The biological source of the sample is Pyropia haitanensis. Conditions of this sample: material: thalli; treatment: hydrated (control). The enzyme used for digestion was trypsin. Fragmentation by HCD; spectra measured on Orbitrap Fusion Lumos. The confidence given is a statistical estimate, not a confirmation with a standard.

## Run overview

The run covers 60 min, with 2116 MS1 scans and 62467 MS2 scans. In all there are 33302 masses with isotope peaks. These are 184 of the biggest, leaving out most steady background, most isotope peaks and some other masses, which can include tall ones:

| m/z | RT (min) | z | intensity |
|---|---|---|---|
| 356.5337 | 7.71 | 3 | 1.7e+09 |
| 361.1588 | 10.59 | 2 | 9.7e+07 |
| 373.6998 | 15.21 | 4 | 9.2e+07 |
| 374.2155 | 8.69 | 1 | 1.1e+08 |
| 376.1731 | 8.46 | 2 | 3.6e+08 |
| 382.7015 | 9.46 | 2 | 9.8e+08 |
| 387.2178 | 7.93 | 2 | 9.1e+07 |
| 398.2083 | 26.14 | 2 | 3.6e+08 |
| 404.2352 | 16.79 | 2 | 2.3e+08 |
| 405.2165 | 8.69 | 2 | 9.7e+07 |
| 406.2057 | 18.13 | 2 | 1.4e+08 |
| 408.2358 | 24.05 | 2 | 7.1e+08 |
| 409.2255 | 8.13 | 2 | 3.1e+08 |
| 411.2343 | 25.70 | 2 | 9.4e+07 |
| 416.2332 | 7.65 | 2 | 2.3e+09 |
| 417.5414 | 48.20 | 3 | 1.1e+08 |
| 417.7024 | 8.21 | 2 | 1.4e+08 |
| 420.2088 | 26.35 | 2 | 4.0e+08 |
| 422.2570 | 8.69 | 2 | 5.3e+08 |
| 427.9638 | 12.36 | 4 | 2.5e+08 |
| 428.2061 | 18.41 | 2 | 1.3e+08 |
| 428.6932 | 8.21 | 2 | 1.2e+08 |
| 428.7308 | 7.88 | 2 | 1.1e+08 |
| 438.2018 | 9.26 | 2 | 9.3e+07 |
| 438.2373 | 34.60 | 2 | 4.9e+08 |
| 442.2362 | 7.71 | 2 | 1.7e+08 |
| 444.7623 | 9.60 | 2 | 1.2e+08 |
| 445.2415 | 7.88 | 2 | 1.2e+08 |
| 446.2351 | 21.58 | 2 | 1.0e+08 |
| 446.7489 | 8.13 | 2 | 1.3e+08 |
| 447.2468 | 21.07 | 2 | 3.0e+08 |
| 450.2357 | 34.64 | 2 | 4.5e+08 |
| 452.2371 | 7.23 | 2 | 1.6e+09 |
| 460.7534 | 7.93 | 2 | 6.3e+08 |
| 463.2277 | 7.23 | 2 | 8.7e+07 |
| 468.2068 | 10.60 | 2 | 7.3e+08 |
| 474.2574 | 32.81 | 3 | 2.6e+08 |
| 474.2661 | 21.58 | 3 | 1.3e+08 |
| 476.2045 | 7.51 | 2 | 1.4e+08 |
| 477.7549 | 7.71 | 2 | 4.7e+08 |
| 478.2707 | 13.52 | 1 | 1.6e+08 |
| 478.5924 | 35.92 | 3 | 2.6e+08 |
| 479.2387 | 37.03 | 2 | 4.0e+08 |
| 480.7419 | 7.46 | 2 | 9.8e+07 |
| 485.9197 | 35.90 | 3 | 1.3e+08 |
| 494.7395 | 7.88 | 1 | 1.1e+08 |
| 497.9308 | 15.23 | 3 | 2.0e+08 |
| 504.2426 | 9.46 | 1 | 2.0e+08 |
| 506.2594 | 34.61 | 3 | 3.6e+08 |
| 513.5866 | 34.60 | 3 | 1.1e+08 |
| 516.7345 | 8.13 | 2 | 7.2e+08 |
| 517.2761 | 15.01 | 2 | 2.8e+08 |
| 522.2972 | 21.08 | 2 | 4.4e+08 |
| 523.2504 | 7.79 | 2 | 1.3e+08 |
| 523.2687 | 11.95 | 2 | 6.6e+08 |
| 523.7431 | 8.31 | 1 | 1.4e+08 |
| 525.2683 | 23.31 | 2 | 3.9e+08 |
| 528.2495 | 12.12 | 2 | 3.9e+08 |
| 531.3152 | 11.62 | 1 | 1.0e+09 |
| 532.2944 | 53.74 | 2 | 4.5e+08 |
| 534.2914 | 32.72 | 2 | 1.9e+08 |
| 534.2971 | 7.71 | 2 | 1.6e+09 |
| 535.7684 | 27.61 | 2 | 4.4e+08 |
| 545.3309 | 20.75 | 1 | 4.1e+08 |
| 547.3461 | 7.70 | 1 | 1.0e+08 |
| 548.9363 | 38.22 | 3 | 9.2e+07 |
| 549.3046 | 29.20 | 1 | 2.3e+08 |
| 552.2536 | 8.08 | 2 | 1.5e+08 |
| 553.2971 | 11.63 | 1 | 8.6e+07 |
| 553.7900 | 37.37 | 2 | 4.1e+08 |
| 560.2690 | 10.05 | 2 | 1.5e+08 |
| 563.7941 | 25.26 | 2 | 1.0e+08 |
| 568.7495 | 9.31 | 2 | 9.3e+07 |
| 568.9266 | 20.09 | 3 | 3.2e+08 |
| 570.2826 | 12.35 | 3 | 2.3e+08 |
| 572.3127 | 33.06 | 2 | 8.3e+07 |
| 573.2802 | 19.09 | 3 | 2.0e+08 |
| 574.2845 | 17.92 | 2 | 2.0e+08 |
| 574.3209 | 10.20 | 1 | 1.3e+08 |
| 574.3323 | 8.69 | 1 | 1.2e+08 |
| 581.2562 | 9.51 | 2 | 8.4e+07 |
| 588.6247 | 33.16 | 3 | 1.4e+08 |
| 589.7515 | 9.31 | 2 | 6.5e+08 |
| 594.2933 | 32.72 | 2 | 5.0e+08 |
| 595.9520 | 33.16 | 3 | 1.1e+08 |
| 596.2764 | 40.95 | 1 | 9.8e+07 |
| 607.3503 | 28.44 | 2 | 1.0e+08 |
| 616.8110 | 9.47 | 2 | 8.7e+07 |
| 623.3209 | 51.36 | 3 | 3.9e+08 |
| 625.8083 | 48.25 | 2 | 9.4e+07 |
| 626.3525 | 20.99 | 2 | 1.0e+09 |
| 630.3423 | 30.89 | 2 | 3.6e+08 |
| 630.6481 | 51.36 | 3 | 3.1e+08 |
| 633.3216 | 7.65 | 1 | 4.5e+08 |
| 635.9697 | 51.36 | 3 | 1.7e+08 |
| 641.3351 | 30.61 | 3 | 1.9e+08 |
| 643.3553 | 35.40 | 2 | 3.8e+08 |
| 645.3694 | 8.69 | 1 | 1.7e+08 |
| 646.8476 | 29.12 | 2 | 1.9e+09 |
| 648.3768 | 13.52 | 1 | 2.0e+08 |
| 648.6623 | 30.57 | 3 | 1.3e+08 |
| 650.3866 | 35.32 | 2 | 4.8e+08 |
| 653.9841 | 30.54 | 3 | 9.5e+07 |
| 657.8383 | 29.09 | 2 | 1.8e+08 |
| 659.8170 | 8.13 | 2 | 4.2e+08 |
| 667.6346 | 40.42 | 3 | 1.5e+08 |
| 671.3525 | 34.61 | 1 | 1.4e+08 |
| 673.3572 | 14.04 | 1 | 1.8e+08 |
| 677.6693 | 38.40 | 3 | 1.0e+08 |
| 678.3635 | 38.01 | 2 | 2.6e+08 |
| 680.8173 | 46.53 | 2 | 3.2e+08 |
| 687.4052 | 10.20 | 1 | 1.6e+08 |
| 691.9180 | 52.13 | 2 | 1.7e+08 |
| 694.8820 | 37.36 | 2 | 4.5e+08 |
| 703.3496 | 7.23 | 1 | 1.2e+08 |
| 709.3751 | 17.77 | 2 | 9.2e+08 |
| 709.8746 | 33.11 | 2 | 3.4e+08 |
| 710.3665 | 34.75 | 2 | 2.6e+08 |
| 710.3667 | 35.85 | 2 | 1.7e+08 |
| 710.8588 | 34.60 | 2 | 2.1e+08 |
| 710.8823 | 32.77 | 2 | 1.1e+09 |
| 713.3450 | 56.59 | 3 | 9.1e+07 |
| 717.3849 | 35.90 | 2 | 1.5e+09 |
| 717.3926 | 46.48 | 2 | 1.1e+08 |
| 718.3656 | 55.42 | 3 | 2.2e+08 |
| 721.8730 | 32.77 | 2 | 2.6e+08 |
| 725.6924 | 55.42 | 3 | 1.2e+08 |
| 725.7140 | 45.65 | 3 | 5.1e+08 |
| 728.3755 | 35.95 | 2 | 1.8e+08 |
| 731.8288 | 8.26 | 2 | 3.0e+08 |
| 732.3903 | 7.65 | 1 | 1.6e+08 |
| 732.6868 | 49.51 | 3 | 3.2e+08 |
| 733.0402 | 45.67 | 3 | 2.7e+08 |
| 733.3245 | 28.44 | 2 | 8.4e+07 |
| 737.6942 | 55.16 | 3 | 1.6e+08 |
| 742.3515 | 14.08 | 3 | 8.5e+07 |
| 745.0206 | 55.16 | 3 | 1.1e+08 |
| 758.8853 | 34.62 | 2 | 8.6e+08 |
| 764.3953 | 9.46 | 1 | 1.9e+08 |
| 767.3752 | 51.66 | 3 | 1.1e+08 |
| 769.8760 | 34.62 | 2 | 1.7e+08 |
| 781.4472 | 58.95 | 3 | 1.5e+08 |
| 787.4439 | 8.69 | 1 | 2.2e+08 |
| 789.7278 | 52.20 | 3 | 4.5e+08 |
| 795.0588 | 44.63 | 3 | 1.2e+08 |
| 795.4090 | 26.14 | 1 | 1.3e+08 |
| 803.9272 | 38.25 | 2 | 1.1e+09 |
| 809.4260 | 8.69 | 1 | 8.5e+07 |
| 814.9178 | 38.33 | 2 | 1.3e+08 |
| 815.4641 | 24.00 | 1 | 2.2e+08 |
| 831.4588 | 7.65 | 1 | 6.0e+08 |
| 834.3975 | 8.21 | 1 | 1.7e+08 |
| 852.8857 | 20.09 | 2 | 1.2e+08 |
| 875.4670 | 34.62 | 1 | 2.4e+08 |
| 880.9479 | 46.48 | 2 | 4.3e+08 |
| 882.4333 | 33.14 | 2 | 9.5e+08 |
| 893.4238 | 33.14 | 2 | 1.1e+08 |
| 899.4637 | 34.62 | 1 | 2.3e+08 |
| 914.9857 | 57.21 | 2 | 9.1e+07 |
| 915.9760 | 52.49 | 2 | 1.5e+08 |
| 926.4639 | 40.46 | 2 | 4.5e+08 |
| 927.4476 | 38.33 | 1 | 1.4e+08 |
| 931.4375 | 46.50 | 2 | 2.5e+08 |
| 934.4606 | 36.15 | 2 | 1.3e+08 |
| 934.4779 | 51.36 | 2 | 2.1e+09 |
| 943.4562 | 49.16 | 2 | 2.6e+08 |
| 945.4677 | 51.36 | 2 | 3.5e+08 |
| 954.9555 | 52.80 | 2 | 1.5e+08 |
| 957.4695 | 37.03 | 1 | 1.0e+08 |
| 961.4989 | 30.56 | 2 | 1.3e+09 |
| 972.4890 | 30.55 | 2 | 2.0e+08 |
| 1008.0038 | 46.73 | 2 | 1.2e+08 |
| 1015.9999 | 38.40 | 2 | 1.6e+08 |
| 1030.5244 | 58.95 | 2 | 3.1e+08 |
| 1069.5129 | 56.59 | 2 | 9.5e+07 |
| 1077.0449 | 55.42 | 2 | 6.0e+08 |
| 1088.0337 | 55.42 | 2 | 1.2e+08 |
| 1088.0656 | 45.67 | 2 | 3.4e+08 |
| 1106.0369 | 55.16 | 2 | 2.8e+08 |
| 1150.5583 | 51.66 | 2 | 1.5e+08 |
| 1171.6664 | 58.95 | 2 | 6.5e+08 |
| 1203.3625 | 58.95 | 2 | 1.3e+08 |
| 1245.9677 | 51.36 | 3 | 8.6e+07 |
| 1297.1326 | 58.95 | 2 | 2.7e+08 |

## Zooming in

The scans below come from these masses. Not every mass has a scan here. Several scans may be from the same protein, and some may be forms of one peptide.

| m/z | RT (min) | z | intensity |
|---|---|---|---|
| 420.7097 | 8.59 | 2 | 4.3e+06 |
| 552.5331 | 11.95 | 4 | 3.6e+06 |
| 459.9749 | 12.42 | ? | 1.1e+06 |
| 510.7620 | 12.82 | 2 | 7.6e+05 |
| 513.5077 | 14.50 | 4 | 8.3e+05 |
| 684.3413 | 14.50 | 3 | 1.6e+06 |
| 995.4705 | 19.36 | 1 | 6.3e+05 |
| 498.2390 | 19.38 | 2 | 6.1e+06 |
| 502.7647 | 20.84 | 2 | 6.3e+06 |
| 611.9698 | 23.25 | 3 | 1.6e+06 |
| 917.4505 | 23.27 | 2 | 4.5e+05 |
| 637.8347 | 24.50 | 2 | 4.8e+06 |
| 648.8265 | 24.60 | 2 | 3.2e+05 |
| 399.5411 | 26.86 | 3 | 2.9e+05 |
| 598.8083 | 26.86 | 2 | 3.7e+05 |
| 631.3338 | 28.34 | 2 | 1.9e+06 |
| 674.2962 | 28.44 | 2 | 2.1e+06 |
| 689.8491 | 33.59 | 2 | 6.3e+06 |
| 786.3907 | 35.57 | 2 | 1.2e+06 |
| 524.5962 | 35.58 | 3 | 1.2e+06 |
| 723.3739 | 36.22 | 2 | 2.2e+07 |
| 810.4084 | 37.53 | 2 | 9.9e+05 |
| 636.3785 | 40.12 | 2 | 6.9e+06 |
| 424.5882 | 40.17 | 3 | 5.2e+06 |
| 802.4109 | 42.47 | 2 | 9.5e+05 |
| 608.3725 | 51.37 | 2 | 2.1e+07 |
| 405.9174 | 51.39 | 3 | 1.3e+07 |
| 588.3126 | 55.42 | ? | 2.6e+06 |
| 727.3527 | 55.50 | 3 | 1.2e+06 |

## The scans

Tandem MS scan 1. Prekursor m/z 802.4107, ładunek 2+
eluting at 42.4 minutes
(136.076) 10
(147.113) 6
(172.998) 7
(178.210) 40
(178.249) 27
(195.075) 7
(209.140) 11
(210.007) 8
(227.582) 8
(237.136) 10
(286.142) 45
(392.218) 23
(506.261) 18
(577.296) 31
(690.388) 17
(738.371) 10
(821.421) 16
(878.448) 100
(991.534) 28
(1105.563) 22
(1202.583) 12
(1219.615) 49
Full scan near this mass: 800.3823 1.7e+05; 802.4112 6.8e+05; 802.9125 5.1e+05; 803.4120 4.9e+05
Marked peaks: 147.113 y1, 392.218 y4, 506.261 y5, 577.296 y6, 690.388 y7, 821.421 y8, 878.448 y9, 991.534 y10, 1105.563 y11, 1219.615 y12, 286.142 b3, 1202.583 y12-17
Top candidate: GDLVNNLGMIANSGTK [high, 99%]
Source protein: Heat shock protein 90-2 (W0IAD1, Pyropia haitanensis)

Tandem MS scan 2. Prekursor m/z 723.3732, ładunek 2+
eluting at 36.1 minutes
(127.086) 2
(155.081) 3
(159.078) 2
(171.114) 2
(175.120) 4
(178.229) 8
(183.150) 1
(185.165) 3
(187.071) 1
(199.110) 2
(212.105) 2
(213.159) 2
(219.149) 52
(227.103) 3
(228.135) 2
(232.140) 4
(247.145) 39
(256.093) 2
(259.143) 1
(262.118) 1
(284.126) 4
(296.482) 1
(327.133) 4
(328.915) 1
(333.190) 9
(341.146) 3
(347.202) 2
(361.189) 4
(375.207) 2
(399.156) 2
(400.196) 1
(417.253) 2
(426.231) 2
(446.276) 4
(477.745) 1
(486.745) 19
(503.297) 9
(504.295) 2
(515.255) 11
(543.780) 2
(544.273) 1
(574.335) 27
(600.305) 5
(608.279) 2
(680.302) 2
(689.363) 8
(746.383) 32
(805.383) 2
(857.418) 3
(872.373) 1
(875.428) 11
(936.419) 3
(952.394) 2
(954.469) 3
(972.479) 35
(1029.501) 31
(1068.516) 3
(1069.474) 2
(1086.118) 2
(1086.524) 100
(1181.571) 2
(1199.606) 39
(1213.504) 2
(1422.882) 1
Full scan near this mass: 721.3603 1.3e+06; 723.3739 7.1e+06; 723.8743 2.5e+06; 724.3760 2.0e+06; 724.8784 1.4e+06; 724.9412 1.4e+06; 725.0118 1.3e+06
Marked peaks: 175.120 y1, 232.140 y2, 333.190 y3, 446.276 y4, 503.297 y5, 574.335 y6, 689.363 y7, 746.383 y8, 875.428 y9, 972.479 y10, 486.745 y10(2+), 1029.501 y11, 515.255 y11(2+), 1086.524 y12, 1199.606 y13, 600.305 y13(2+), 247.145 b2, 417.253 b4, 857.418 y9-18, 954.469 y10-18, 477.745 y10-18(2+), 1068.516 y12-18, 219.149 a2, 127.086 int GP-28, 155.081 int GP, 159.078 int TG, 171.114 int IG, 185.165 int VI-28, 187.071 int EG, 199.110 int PE-28, 212.105 int GGP, 213.159 int VI, 227.103 int PE, 228.135 int IGG, 284.126 int GPE, 341.146 int GGPE, 399.156 int PEGD
Top candidate: FVIGGPEGDAGLTGR [high, 99%]
Source protein: Uncharacterized protein (I4F81_006331, A0ACC3C0V2, Pyropia yezoensis)

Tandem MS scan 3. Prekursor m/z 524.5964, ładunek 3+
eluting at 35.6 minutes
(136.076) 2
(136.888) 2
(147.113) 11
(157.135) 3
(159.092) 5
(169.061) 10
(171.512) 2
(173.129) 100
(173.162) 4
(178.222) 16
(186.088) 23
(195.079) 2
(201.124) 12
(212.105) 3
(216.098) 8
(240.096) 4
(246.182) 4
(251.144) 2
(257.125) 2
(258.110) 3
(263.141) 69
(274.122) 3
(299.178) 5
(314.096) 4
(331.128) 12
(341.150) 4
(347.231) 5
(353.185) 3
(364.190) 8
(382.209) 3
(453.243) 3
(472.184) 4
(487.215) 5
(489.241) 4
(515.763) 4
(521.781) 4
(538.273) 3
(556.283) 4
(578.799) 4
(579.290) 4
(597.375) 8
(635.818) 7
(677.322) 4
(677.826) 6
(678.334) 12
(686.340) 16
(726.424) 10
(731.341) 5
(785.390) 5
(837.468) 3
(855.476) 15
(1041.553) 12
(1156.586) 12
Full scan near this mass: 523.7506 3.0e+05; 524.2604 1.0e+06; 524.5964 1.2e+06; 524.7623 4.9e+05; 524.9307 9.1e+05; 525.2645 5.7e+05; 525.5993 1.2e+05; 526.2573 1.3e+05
Marked peaks: 147.113 y1, 246.182 y2, 347.231 y3, 597.375 y5, 726.424 y6, 855.476 y7, 1041.553 y8, 1156.586 y9, 578.799 y9(2+), 635.818 y10(2+), 686.340 y11(2+), 201.124 b2, 837.468 y7-18, 677.322 y11-18(2+), 677.826 y11-17(2+), 173.129 a2, 216.098 int TN, 331.128 int TND, 159.092 immonium W
Top candidate: SITNDWEEHLTVK [high, 99%]
Source protein: Heat shock protein 90-2 (W0IAD1, Pyropia haitanensis)

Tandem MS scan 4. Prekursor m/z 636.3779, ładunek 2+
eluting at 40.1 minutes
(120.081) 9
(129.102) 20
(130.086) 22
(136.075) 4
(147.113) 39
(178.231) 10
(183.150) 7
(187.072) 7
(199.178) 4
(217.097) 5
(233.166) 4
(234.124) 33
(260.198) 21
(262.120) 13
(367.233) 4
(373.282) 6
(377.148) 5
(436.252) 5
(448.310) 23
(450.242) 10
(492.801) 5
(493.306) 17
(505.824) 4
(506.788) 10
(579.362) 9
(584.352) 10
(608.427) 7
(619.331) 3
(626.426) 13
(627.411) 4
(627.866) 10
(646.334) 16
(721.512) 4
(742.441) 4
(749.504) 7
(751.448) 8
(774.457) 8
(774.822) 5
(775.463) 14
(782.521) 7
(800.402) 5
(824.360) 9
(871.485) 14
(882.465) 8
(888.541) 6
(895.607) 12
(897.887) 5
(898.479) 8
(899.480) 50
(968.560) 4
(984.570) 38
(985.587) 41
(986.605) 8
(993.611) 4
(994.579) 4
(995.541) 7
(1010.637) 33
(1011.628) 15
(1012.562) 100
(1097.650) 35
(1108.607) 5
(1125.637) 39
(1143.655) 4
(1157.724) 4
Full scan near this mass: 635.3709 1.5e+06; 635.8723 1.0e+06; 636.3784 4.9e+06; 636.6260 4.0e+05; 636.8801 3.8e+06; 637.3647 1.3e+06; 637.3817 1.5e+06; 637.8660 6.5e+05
Marked peaks: 147.113 y1, 260.198 y2, 373.282 y3, 626.426 y6, 782.521 y7, 895.607 y8, 448.310 y8(2+), 1010.637 y9, 505.824 y9(2+), 1157.724 y10, 579.362 y10(2+), 262.120 b2, 377.148 b3, 646.334 b5, 800.402 b7, 899.480 b8, 450.242 b8(2+), 1012.562 b9, 506.788 b9(2+), 1125.637 b10, 129.102 y1-18, 130.086 y1-17, 993.611 y9-17, 995.541 b9-17, 1108.607 b10-17, 234.124 a2, 871.485 a8, 984.570 a9, 1097.650 a10, 627.866 prec-17(2+), 367.233 int PGVL, 120.081 immonium F
Top candidate: NFDLRPGVLIK [high, 99%]
Source protein: Uncharacterized protein (I4F81_006331, A0ACC3C0V2, Pyropia yezoensis)

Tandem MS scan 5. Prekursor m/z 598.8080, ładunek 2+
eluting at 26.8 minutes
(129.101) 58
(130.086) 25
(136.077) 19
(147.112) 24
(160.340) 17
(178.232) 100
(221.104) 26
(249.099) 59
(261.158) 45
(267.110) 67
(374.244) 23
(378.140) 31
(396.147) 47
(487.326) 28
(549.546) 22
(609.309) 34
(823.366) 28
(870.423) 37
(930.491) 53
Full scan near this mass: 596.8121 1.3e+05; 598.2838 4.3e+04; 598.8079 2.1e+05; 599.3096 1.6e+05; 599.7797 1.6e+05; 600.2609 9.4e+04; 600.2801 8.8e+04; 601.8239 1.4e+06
Marked peaks: 147.112 y1, 261.158 y2, 374.244 y3, 487.326 y4, 930.491 y7, 267.110 b2, 396.147 b3, 823.366 b6, 129.101 y1-18, 130.086 y1-17, 249.099 b2-18, 378.140 b3-18
Top candidate: EHEWQLLNK [high, 99%]
Source protein: Heat shock protein 90-2 (W0IAD1, Pyropia haitanensis)

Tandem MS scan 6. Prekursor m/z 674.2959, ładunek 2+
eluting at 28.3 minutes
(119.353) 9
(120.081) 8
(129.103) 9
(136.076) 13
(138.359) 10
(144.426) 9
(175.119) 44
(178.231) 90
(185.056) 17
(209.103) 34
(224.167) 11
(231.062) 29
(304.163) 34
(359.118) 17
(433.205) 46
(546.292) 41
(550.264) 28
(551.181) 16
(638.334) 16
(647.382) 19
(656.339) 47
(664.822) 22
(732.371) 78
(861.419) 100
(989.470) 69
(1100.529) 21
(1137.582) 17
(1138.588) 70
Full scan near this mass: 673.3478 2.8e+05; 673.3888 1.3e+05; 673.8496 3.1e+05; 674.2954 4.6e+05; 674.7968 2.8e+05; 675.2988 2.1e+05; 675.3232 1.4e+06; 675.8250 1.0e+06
Marked peaks: 175.119 y1, 304.163 y2, 433.205 y3, 546.292 y4, 732.371 y5, 861.419 y6, 989.470 y7, 231.062 b2, 359.118 b3, 550.264 y8-18(2+)
Top candidate: DDQQEWLEER [high, 99%]
Source protein: Heat shock protein 90-2 (W0IAD1, Pyropia haitanensis)

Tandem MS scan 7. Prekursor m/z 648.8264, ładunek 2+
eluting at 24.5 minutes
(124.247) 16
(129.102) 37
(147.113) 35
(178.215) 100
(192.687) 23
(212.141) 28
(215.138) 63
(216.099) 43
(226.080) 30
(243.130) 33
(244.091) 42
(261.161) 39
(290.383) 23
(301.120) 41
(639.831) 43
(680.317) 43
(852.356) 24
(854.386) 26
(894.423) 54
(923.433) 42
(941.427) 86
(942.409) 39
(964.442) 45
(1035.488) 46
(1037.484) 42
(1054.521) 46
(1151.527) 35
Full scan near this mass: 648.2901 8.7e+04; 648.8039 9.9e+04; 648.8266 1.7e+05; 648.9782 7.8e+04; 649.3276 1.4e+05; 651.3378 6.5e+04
Marked peaks: 147.113 y1, 261.161 y2, 854.386 y8, 941.427 y9, 1054.521 y10, 243.130 b2, 852.356 b8, 129.102 y1-18, 923.433 y9-18, 1037.484 y10-17, 215.138 a2, 639.831 prec-18(2+)
Top candidate: ELISNASDALNK plus a sodium ion in place of a proton (+21.982 Da), site not determined [fairly high, 90%]
Source protein: Heat shock protein 90-2 (W0IAD1, Pyropia haitanensis)

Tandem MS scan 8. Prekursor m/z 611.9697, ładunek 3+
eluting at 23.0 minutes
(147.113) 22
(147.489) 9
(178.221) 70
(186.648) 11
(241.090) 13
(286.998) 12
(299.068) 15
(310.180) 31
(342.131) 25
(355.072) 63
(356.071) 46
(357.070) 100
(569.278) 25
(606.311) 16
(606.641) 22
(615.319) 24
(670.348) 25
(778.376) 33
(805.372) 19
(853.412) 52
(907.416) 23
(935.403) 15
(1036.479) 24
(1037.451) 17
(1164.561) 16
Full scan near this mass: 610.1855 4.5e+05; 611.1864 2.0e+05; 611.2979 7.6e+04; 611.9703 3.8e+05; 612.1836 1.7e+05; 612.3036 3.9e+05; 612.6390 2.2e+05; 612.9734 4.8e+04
Marked peaks: 147.113 y1, 310.180 y2, 615.319 y5, 778.376 y6, 907.416 y7, 1036.479 y8, 1164.561 y9, 853.412 y14(2+), 569.278 y14(3+), 670.348 b6, 342.131 int PED
Top candidate: KPEDVTKEEYASFYK [high, 99%]
Source protein: Heat shock protein 90-2 (W0IAD1, Pyropia haitanensis)

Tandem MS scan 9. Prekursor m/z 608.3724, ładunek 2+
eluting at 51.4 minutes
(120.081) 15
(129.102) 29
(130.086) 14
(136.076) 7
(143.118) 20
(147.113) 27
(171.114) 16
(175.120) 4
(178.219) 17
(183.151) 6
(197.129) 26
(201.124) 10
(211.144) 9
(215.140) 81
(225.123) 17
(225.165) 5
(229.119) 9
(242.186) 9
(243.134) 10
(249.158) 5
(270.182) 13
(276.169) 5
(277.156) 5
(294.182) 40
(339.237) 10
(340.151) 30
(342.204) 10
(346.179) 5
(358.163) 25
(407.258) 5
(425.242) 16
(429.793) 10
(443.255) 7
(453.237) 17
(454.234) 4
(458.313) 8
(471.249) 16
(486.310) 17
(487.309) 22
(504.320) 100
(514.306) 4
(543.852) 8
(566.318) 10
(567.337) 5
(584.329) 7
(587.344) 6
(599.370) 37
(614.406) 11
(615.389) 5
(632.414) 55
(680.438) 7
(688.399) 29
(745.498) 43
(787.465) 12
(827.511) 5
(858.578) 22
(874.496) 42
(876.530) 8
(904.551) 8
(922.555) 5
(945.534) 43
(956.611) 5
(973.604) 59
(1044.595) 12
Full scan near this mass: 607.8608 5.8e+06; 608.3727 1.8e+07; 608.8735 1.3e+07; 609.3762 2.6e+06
Marked peaks: 147.113 y1, 294.182 y2, 504.320 y4, 632.414 y5, 745.498 y6, 858.578 y7, 429.793 y7(2+), 973.604 y8, 487.309 y8(2+), 543.852 y9(2+), 243.134 b2, 358.163 b3, 471.249 b4, 584.329 b5, 922.555 b8, 129.102 y1-18, 130.086 y1-17, 276.169 y2-18, 277.156 y2-17, 486.310 y4-18, 615.389 y5-17, 225.123 b2-18, 340.151 b3-18, 453.237 b4-18, 566.318 b5-18, 904.551 b8-18, 215.140 a2, 599.370 prec-18(2+), 183.151 int PI-28, 201.124 int LD-28, 211.144 int PI, 229.119 int LD, 242.186 int LK, 339.237 int LKP, 342.204 int LDL, 120.081 immonium F
Top candidate: ELDLLKPIFK [high, 99%]
Source protein: Uncharacterized protein (I4F81_006331, A0ACC3C0V2, Pyropia yezoensis)

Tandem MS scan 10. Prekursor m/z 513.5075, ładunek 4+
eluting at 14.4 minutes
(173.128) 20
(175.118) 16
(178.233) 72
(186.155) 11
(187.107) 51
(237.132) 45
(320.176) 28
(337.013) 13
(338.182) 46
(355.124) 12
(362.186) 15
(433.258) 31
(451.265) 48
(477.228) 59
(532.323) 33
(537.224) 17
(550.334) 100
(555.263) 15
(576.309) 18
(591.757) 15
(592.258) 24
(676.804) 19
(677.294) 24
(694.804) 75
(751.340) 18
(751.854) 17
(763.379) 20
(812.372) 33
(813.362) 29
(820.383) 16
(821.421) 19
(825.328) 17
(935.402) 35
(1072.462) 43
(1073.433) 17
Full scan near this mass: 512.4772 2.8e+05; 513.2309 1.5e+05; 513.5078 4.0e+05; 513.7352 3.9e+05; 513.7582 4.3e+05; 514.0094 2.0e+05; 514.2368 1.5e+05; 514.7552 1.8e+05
Marked peaks: 477.228 y4, 576.309 y5, 820.383 y7, 935.402 y8, 1072.462 y9, 694.804 y12(2+), 751.340 y13(2+), 237.132 b2, 338.182 b3, 451.265 b4, 550.334 b5, 591.757 y10-18(2+), 592.258 y10-17(2+), 320.176 b3-18, 433.258 b4-18, 532.323 b5-18, 187.107 int VS
Top candidate: VHTIVISTQHDDEVSNEK [high, 99%]
Source protein: Uncharacterized protein (I4F81_006331, A0ACC3C0V2, Pyropia yezoensis)

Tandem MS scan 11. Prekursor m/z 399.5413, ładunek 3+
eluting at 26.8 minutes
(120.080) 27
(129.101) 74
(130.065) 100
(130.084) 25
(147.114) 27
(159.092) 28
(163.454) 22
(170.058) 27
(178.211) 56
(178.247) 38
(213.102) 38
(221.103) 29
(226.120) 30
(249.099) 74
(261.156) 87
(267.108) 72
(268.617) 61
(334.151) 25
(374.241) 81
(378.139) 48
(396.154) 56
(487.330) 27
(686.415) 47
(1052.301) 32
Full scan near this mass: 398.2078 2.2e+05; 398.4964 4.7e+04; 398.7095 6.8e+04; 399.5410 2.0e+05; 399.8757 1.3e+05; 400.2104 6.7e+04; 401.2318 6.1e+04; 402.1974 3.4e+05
Same neutral mass as scan 5, in a different charge state and at about the same time. Recurring here: scan 5's b2, b3, y1, y2, y3 and y4.
Marked peaks: 147.114 y1, 261.156 y2, 374.241 y3, 487.330 y4, 267.108 b2, 396.154 b3, 129.101 y1-18, 130.084 y1-17, 249.099 b2-18, 378.139 b3-18, 159.092 immonium W
Top candidate: EHEWQLLNK [high, 99%]
Source protein: Heat shock protein 90-2 (W0IAD1, Pyropia haitanensis)

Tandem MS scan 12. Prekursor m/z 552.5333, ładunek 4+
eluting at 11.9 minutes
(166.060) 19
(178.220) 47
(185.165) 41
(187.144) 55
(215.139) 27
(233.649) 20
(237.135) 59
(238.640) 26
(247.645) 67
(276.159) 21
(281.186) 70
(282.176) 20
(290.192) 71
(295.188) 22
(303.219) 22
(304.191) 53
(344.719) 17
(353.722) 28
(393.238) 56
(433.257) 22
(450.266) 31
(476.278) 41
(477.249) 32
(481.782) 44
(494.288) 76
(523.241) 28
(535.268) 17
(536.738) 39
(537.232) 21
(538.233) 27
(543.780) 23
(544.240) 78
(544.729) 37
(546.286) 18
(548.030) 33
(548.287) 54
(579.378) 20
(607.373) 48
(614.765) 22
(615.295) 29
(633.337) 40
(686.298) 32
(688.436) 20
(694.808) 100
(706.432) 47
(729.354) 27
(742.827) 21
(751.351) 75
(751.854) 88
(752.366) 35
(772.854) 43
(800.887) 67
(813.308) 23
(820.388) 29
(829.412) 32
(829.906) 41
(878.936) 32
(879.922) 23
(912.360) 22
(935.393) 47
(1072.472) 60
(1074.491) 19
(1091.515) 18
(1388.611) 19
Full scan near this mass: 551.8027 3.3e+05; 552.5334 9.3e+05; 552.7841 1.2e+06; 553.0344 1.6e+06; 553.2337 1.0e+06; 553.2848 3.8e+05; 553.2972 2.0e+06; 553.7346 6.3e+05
Against scan 10, the neutral mass is about 156.10 Da heavier. The peaks in common include that scan's y7, y8, y9, y12(2+) and y13(2+). Shifted by that mass: scan 10's b2 to 393.238 (b3 here), b3 to 494.288 (b4 here), b4 to 607.373 (b5 here), b5 to 706.432 (b6 here).
Marked peaks: 276.159 y2, 820.388 y7, 935.393 y8, 1072.472 y9, 536.738 y9(2+), 1388.611 y12, 694.808 y12(2+), 751.351 y13(2+), 800.887 y14(2+), 393.238 b3, 494.288 b4, 247.645 b4(2+), 607.373 b5, 304.191 b5(2+), 706.432 b6, 353.722 b6(2+), 686.298 y12-17(2+), 742.827 y13-17(2+), 476.278 b4-18, 238.640 b4-18(2+), 295.188 b5-18(2+), 688.436 b6-18, 344.719 b6-18(2+), 579.378 a5, 548.030 prec-18(4+), 548.287 prec-17(4+), 215.139 int TI, 237.135 int VH, 751.854 y13(2+) 13C
Top candidate: RVHTIVISTQHDDEVSNEK [fairly high, 90%]
Source protein: Uncharacterized protein (I4F81_006331, A0ACC3C0V2, Pyropia yezoensis)

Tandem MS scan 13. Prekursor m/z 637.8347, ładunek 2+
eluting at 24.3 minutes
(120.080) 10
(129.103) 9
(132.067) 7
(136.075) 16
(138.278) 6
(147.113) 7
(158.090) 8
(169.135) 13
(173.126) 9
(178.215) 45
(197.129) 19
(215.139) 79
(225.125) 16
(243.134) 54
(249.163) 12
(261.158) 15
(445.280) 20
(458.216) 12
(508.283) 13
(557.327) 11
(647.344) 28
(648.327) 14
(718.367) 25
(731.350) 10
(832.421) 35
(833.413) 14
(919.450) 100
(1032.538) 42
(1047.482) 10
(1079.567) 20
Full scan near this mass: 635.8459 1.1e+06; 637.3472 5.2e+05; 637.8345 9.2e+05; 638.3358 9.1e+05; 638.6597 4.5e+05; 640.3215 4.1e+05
Relative to scan 7, this peptide measures about 21.98 Da lighter. Recurring here: that scan's b2, y1 and y2. Moved by the same mass: scan 7's y8 to 832.421, y9 to 919.450, y10 to 1032.538.
Marked peaks: 147.113 y1, 261.158 y2, 445.280 y4, 647.344 y6, 718.367 y7, 832.421 y8, 919.450 y9, 1032.538 y10, 243.134 b2, 129.103 y1-18, 225.125 b2-18, 215.139 a2
Top candidate: ELISNASDALNK [high, 99%]
Source protein: Heat shock protein 90-2 (W0IAD1, Pyropia haitanensis)

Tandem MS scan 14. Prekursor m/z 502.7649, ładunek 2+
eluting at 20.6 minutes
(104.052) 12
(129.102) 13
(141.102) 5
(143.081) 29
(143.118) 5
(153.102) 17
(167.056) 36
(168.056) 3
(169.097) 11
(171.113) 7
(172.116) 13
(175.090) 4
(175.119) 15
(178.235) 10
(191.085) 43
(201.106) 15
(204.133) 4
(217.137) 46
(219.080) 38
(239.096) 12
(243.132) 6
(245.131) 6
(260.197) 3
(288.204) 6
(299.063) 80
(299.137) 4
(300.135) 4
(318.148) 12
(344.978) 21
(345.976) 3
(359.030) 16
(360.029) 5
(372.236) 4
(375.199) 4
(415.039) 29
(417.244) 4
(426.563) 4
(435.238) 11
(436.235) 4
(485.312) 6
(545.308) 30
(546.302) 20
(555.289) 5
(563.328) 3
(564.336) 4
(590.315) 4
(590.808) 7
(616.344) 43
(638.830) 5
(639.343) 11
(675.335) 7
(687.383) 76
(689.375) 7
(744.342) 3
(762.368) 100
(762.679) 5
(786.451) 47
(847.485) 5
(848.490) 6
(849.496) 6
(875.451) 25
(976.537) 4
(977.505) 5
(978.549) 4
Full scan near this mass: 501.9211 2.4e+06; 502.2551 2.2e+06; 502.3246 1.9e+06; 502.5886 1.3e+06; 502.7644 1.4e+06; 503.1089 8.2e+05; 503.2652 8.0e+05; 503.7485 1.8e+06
Marked peaks: 175.119 y1, 375.199 y3, 545.308 y5, 616.344 y6, 687.383 y7, 786.451 y8, 219.080 b2, 318.148 b3, 300.135 b3-18, 191.085 a2, 104.052 immonium M
Top candidate: SMVAAGLAER [high, 99%]
Source protein: Uncharacterized protein (I4F81_006331, A0ACC3C0V2, Pyropia yezoensis)

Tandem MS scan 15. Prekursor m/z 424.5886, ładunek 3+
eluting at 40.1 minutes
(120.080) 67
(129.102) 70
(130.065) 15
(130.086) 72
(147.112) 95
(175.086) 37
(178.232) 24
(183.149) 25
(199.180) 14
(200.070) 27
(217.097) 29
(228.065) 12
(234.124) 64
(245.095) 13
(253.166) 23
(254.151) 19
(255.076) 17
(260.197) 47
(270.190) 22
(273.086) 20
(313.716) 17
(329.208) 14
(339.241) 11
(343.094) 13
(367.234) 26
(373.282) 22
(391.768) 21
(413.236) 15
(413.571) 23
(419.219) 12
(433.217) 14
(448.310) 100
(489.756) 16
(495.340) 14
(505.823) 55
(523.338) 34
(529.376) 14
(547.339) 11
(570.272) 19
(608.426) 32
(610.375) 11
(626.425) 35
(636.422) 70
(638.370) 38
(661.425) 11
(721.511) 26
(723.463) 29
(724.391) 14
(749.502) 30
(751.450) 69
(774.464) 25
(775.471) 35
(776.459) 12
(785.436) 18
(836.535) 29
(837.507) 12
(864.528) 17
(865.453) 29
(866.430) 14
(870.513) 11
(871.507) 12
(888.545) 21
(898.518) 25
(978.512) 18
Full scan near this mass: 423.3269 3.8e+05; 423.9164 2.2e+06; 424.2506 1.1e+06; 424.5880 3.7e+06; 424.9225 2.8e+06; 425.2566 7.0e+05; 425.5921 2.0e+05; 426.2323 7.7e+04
The same neutral mass as scan 4, in a different charge state and at about the same time. The peaks in common include that scan's y1, y2, y3, y6, y8(2+) and y9(2+).
Marked peaks: 147.112 y1, 260.197 y2, 373.282 y3, 529.376 y5, 626.425 y6, 313.716 y6(2+), 391.768 y7(2+), 448.310 y8(2+), 505.823 y9(2+), 129.102 y1-18, 130.086 y1-17, 245.095 b2-17, 234.124 a2, 254.151 int PGV, 367.234 int PGVL, 120.080 immonium F
Top candidate: NFDLRPGVLIK [high, 99%]
Source protein: Uncharacterized protein (I4F81_006331, A0ACC3C0V2, Pyropia yezoensis)

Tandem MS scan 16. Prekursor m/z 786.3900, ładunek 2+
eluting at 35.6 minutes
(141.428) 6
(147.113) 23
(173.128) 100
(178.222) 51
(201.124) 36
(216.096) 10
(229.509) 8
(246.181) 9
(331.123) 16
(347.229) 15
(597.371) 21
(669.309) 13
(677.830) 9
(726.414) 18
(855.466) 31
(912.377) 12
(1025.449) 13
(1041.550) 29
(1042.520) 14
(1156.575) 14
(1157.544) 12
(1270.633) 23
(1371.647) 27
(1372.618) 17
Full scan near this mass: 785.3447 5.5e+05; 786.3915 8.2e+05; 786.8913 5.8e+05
Same neutral mass as scan 3, at another charge and at about the same time. Shared peaks include scan 3's y1, y2, y3, y5, y6, y7, y8 and y9.
Marked peaks: 147.113 y1, 246.181 y2, 347.229 y3, 597.371 y5, 726.414 y6, 855.466 y7, 1041.550 y8, 1156.575 y9, 1371.647 y11, 201.124 b2, 173.128 a2, 216.096 int TN, 331.123 int TND
Top candidate: SITNDWEEHLTVK [high, 99%]
Source protein: Heat shock protein 90-2 (W0IAD1, Pyropia haitanensis)

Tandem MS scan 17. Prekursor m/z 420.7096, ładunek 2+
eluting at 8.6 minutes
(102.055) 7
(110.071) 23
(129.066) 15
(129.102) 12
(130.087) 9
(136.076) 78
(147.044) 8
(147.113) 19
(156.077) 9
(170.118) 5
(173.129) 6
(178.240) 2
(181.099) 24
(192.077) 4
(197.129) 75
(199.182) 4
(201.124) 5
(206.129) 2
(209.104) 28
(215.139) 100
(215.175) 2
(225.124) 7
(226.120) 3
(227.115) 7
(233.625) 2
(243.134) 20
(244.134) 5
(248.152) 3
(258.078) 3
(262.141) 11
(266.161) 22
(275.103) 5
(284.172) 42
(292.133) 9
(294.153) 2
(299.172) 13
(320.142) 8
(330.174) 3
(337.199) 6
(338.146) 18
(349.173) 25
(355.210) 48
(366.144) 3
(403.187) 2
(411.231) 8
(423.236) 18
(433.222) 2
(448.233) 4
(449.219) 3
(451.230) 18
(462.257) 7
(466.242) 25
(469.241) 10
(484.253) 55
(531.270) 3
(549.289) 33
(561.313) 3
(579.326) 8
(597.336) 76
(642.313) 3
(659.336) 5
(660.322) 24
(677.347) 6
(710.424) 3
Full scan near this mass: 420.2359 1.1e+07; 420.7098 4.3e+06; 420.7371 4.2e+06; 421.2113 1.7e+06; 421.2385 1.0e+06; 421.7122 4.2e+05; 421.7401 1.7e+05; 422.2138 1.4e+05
Marked peaks: 147.113 y1, 262.141 y2, 349.173 y3, 462.257 y4, 549.289 y5, 677.347 y6, 292.133 b2, 129.102 y1-18, 130.087 y1-17, 659.336 y6-18, 660.322 y6-17, 330.174 y6-18(2+), 275.103 b2-17, 403.187 int SLSD, 136.076 immonium Y
Top candidate: YQSLSDK [high, 99%]
Source protein: Heat shock protein 90-2 (W0IAD1, Pyropia haitanensis)

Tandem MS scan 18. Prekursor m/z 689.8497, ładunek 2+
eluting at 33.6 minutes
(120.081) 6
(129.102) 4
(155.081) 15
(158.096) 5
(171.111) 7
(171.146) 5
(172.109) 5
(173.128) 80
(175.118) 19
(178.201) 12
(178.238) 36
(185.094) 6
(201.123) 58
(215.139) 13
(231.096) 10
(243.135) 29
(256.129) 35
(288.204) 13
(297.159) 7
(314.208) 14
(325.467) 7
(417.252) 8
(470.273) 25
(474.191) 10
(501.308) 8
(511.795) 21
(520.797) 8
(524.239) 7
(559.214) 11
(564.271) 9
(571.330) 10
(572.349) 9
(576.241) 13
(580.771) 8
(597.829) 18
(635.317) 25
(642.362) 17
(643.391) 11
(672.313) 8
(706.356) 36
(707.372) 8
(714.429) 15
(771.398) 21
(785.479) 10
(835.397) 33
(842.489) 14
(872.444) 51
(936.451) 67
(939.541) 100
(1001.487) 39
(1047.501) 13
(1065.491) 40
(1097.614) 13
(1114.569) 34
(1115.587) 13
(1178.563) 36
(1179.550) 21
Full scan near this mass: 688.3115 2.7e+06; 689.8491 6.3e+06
Marked peaks: 175.118 y1, 288.204 y2, 417.252 y3, 564.271 y4, 635.317 y5, 706.356 y6, 835.397 y7, 936.451 y8, 1065.491 y9, 1178.563 y10, 201.123 b2, 314.208 b3, 771.398 y7-64, 872.444 y8-64, 1001.487 y9-64, 524.239 y9-18(2+), 1114.569 y10-64, 173.128 a2
Top candidate: SILETEAAM(ox)EIR [high, 99%]
Source protein: Heat shock protein 90-2 (W0IAD1, Pyropia haitanensis)

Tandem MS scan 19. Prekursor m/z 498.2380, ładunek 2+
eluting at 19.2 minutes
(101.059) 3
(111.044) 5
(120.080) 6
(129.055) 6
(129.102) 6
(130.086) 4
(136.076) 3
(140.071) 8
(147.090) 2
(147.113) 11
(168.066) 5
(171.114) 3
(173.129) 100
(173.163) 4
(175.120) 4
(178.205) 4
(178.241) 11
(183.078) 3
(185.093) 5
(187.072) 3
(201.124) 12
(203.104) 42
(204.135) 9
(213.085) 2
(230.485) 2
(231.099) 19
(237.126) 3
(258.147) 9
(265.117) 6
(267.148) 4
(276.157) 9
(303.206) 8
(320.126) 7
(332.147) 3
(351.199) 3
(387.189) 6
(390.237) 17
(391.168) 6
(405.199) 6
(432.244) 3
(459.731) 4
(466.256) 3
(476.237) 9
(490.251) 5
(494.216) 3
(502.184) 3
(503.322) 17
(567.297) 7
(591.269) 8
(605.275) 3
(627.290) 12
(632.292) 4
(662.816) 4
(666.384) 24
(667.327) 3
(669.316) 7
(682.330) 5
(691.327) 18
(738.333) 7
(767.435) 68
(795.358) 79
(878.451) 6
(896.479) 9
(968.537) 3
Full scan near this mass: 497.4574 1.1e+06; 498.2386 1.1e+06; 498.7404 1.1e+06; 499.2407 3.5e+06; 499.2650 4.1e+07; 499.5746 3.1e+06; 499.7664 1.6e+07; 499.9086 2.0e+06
Marked peaks: 147.113 y1, 276.157 y2, 405.199 y3, 476.237 y4, 738.333 y6, 795.358 y7, 201.124 b2, 258.147 b3, 129.102 y1-18, 130.086 y1-17, 387.189 y3-18, 173.129 a2, 320.126 int GFD, 120.080 immonium F
Top candidate: SIGFDAEEK [high, 99%]
Source protein: Uncharacterized protein (I4F81_006331, A0ACC3C0V2, Pyropia yezoensis)

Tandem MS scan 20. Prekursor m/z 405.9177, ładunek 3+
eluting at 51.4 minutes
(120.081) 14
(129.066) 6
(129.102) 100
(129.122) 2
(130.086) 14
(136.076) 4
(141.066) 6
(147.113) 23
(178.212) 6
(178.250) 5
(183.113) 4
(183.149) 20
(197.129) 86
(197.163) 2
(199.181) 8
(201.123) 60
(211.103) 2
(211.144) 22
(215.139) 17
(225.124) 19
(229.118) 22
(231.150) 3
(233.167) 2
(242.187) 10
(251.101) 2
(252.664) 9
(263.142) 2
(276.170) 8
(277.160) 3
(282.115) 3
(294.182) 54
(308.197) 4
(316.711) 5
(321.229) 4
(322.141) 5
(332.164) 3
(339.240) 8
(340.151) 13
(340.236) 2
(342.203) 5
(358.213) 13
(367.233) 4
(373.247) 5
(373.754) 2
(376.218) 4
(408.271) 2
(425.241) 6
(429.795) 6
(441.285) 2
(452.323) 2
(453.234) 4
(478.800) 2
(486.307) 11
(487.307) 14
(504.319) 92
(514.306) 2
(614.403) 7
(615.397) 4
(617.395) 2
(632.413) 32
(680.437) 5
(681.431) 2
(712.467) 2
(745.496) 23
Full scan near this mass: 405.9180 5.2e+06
Same neutral mass as scan 9, at another charge and at about the same time. Recurring here: that scan's y1, y2, y4, y5, y6, y7(2+) and y8(2+).
Marked peaks: 147.113 y1, 294.182 y2, 504.319 y4, 252.664 y4(2+), 632.413 y5, 316.711 y5(2+), 745.496 y6, 429.795 y7(2+), 487.307 y8(2+), 129.102 y1-18, 130.086 y1-17, 276.170 y2-18, 486.307 y4-18, 308.197 y5-17(2+), 225.124 b2-18, 340.151 b3-18, 453.234 b4-18, 215.139 a2, 183.149 int PI-28, 201.123 int LD-28, 211.144 int PI, 229.118 int LD, 242.187 int LK, 339.240 int LKP, 342.203 int LDL, 358.213 int PIF, 452.323 int LLKP, 120.081 immonium F
Top candidate: ELDLLKPIFK [high, 99%]
Source protein: Uncharacterized protein (I4F81_006331, A0ACC3C0V2, Pyropia yezoensis)

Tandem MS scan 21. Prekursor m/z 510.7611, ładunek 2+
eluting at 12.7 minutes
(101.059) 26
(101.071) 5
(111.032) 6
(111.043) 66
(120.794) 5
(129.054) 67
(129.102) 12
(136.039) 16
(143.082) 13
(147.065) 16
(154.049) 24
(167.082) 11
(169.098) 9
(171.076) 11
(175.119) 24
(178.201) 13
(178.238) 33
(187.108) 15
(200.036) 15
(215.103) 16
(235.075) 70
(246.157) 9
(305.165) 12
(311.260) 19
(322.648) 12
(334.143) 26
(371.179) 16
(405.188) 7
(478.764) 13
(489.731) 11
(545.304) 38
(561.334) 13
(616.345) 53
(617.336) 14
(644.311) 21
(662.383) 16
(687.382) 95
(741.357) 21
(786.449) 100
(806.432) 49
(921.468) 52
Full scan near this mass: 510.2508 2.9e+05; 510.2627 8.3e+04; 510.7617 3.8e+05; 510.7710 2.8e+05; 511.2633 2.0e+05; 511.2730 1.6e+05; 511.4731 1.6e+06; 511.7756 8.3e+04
Compared with scan 14, this peptide measures about 15.99 Da heavier. Shared peaks include that scan's y1, y5, y6, y7 and y8. Moved by the same mass: scan 14's b2 to 235.075, b3 to 334.143.
Marked peaks: 175.119 y1, 545.304 y5, 616.345 y6, 687.382 y7, 786.449 y8, 235.075 b2, 334.143 b3, 405.188 b4, 171.076 b2-64, 478.764 prec-64(2+)
Top candidate: SM(ox)VAAGLAER [high, 98%]
Source protein: Uncharacterized protein (I4F81_006331, A0ACC3C0V2, Pyropia yezoensis)

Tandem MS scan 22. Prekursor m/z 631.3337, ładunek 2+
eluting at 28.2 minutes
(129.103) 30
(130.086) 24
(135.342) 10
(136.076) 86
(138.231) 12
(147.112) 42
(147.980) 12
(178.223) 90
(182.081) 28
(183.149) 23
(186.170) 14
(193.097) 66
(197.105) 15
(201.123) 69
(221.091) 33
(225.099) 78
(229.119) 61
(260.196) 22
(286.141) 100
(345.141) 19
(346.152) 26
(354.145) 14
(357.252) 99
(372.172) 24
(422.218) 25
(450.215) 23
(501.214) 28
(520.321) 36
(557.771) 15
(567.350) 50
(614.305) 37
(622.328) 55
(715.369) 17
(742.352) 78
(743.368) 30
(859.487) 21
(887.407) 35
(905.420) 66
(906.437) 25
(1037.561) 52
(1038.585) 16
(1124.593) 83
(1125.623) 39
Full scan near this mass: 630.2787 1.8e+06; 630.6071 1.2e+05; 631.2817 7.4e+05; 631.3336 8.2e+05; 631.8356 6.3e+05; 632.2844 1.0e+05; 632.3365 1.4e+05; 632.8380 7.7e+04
Marked peaks: 147.112 y1, 260.196 y2, 357.252 y3, 520.321 y4, 1037.561 y8, 1124.593 y9, 225.099 b2, 354.145 b3, 501.214 b4, 614.305 b5, 742.352 b6, 905.420 b7, 129.103 y1-18, 130.086 y1-17, 887.407 b7-18, 197.105 a2, 622.328 prec-18(2+), 136.076 immonium Y
Top candidate: HSEFIQYPIK [high, 99%]
Source protein: Heat shock protein 90-2 (W0IAD1, Pyropia haitanensis)

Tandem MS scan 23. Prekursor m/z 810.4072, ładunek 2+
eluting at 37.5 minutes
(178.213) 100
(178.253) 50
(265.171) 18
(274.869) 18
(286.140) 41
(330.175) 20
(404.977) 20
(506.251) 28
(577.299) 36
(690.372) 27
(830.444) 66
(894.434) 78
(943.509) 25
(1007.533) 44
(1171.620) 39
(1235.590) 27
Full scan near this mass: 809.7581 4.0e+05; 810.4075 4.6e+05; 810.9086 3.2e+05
Against scan 1, the neutral mass is about 15.99 Da heavier. Recurring here: scan 1's b3, y5, y6 and y7. Moved by the same mass: that scan's y9 to 894.434, y10 to 1007.533, y12 to 1235.590.
Marked peaks: 506.251 y5, 577.299 y6, 690.372 y7, 894.434 y9, 1007.533 y10, 1235.590 y12, 286.140 b3
Top candidate: GDLVNNLGM(ox)IANSGTK [fairly high, 90%]
Source protein: Heat shock protein 90-2 (W0IAD1, Pyropia haitanensis)

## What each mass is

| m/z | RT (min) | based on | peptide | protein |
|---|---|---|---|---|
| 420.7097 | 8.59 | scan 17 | YQSLSDK | Heat shock protein 90-2 (W0IAD1) |
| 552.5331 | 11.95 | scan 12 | RVHTIVISTQHDDEVSNEK | Uncharacterized protein (A0ACC3C0V2) |
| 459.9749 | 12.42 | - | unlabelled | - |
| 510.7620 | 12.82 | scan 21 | SM(ox)VAAGLAER | Uncharacterized protein (A0ACC3C0V2) |
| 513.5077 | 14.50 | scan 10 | VHTIVISTQHDDEVSNEK | Uncharacterized protein (A0ACC3C0V2) |
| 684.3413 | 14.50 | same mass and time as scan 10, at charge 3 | VHTIVISTQHDDEVSNEK | Uncharacterized protein (A0ACC3C0V2) |
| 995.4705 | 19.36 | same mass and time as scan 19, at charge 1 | SIGFDAEEK | Uncharacterized protein (A0ACC3C0V2) |
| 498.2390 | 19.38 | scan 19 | SIGFDAEEK | Uncharacterized protein (A0ACC3C0V2) |
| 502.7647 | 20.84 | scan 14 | SMVAAGLAER | Uncharacterized protein (A0ACC3C0V2) |
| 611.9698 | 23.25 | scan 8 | KPEDVTKEEYASFYK | Heat shock protein 90-2 (W0IAD1) |
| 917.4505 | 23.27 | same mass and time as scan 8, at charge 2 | KPEDVTKEEYASFYK | Heat shock protein 90-2 (W0IAD1) |
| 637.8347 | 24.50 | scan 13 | ELISNASDALNK | Heat shock protein 90-2 (W0IAD1) |
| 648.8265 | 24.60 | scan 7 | ELISNASDALNK and a sodium ion in place of a proton (+21.982 Da), position not fixed by the fragments | Heat shock protein 90-2 (W0IAD1) |
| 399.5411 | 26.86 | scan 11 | EHEWQLLNK | Heat shock protein 90-2 (W0IAD1) |
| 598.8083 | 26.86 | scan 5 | EHEWQLLNK | Heat shock protein 90-2 (W0IAD1) |
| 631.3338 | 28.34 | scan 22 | HSEFIQYPIK | Heat shock protein 90-2 (W0IAD1) |
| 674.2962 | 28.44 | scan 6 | DDQQEWLEER | Heat shock protein 90-2 (W0IAD1) |
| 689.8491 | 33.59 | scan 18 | SILETEAAM(ox)EIR | Heat shock protein 90-2 (W0IAD1) |
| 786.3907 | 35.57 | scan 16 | SITNDWEEHLTVK | Heat shock protein 90-2 (W0IAD1) |
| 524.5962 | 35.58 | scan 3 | SITNDWEEHLTVK | Heat shock protein 90-2 (W0IAD1) |
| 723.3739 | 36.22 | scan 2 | FVIGGPEGDAGLTGR | Uncharacterized protein (A0ACC3C0V2) |
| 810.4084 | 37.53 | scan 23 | GDLVNNLGM(ox)IANSGTK | Heat shock protein 90-2 (W0IAD1) |
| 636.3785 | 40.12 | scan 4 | NFDLRPGVLIK | Uncharacterized protein (A0ACC3C0V2) |
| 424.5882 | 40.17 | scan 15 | NFDLRPGVLIK | Uncharacterized protein (A0ACC3C0V2) |
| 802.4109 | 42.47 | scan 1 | GDLVNNLGMIANSGTK | Heat shock protein 90-2 (W0IAD1) |
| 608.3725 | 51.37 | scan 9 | ELDLLKPIFK | Uncharacterized protein (A0ACC3C0V2) |
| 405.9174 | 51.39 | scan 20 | ELDLLKPIFK | Uncharacterized protein (A0ACC3C0V2) |
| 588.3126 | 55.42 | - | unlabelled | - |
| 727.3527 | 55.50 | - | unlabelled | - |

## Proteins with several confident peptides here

- Scans 1, 3, 5, 6, 7, 8, 11, 13, 16, 17, 18, 22 and 23: 9 peptides of Heat shock protein 90-2 (W0IAD1, Pyropia haitanensis). These scans cover residues 59-70, 73-91, 113-128, 204-213, 222-231, 310-318 and 326-353 of its 760 residues.
- Scans 2, 4, 9, 10, 12, 14, 15, 19, 20 and 21: 7 peptides of Uncharacterized protein (I4F81_006331, A0ACC3C0V2, Pyropia yezoensis). These scans cover residues 81-89, 191-209, 242-256, 296-305 and 344-364 of its 387 residues.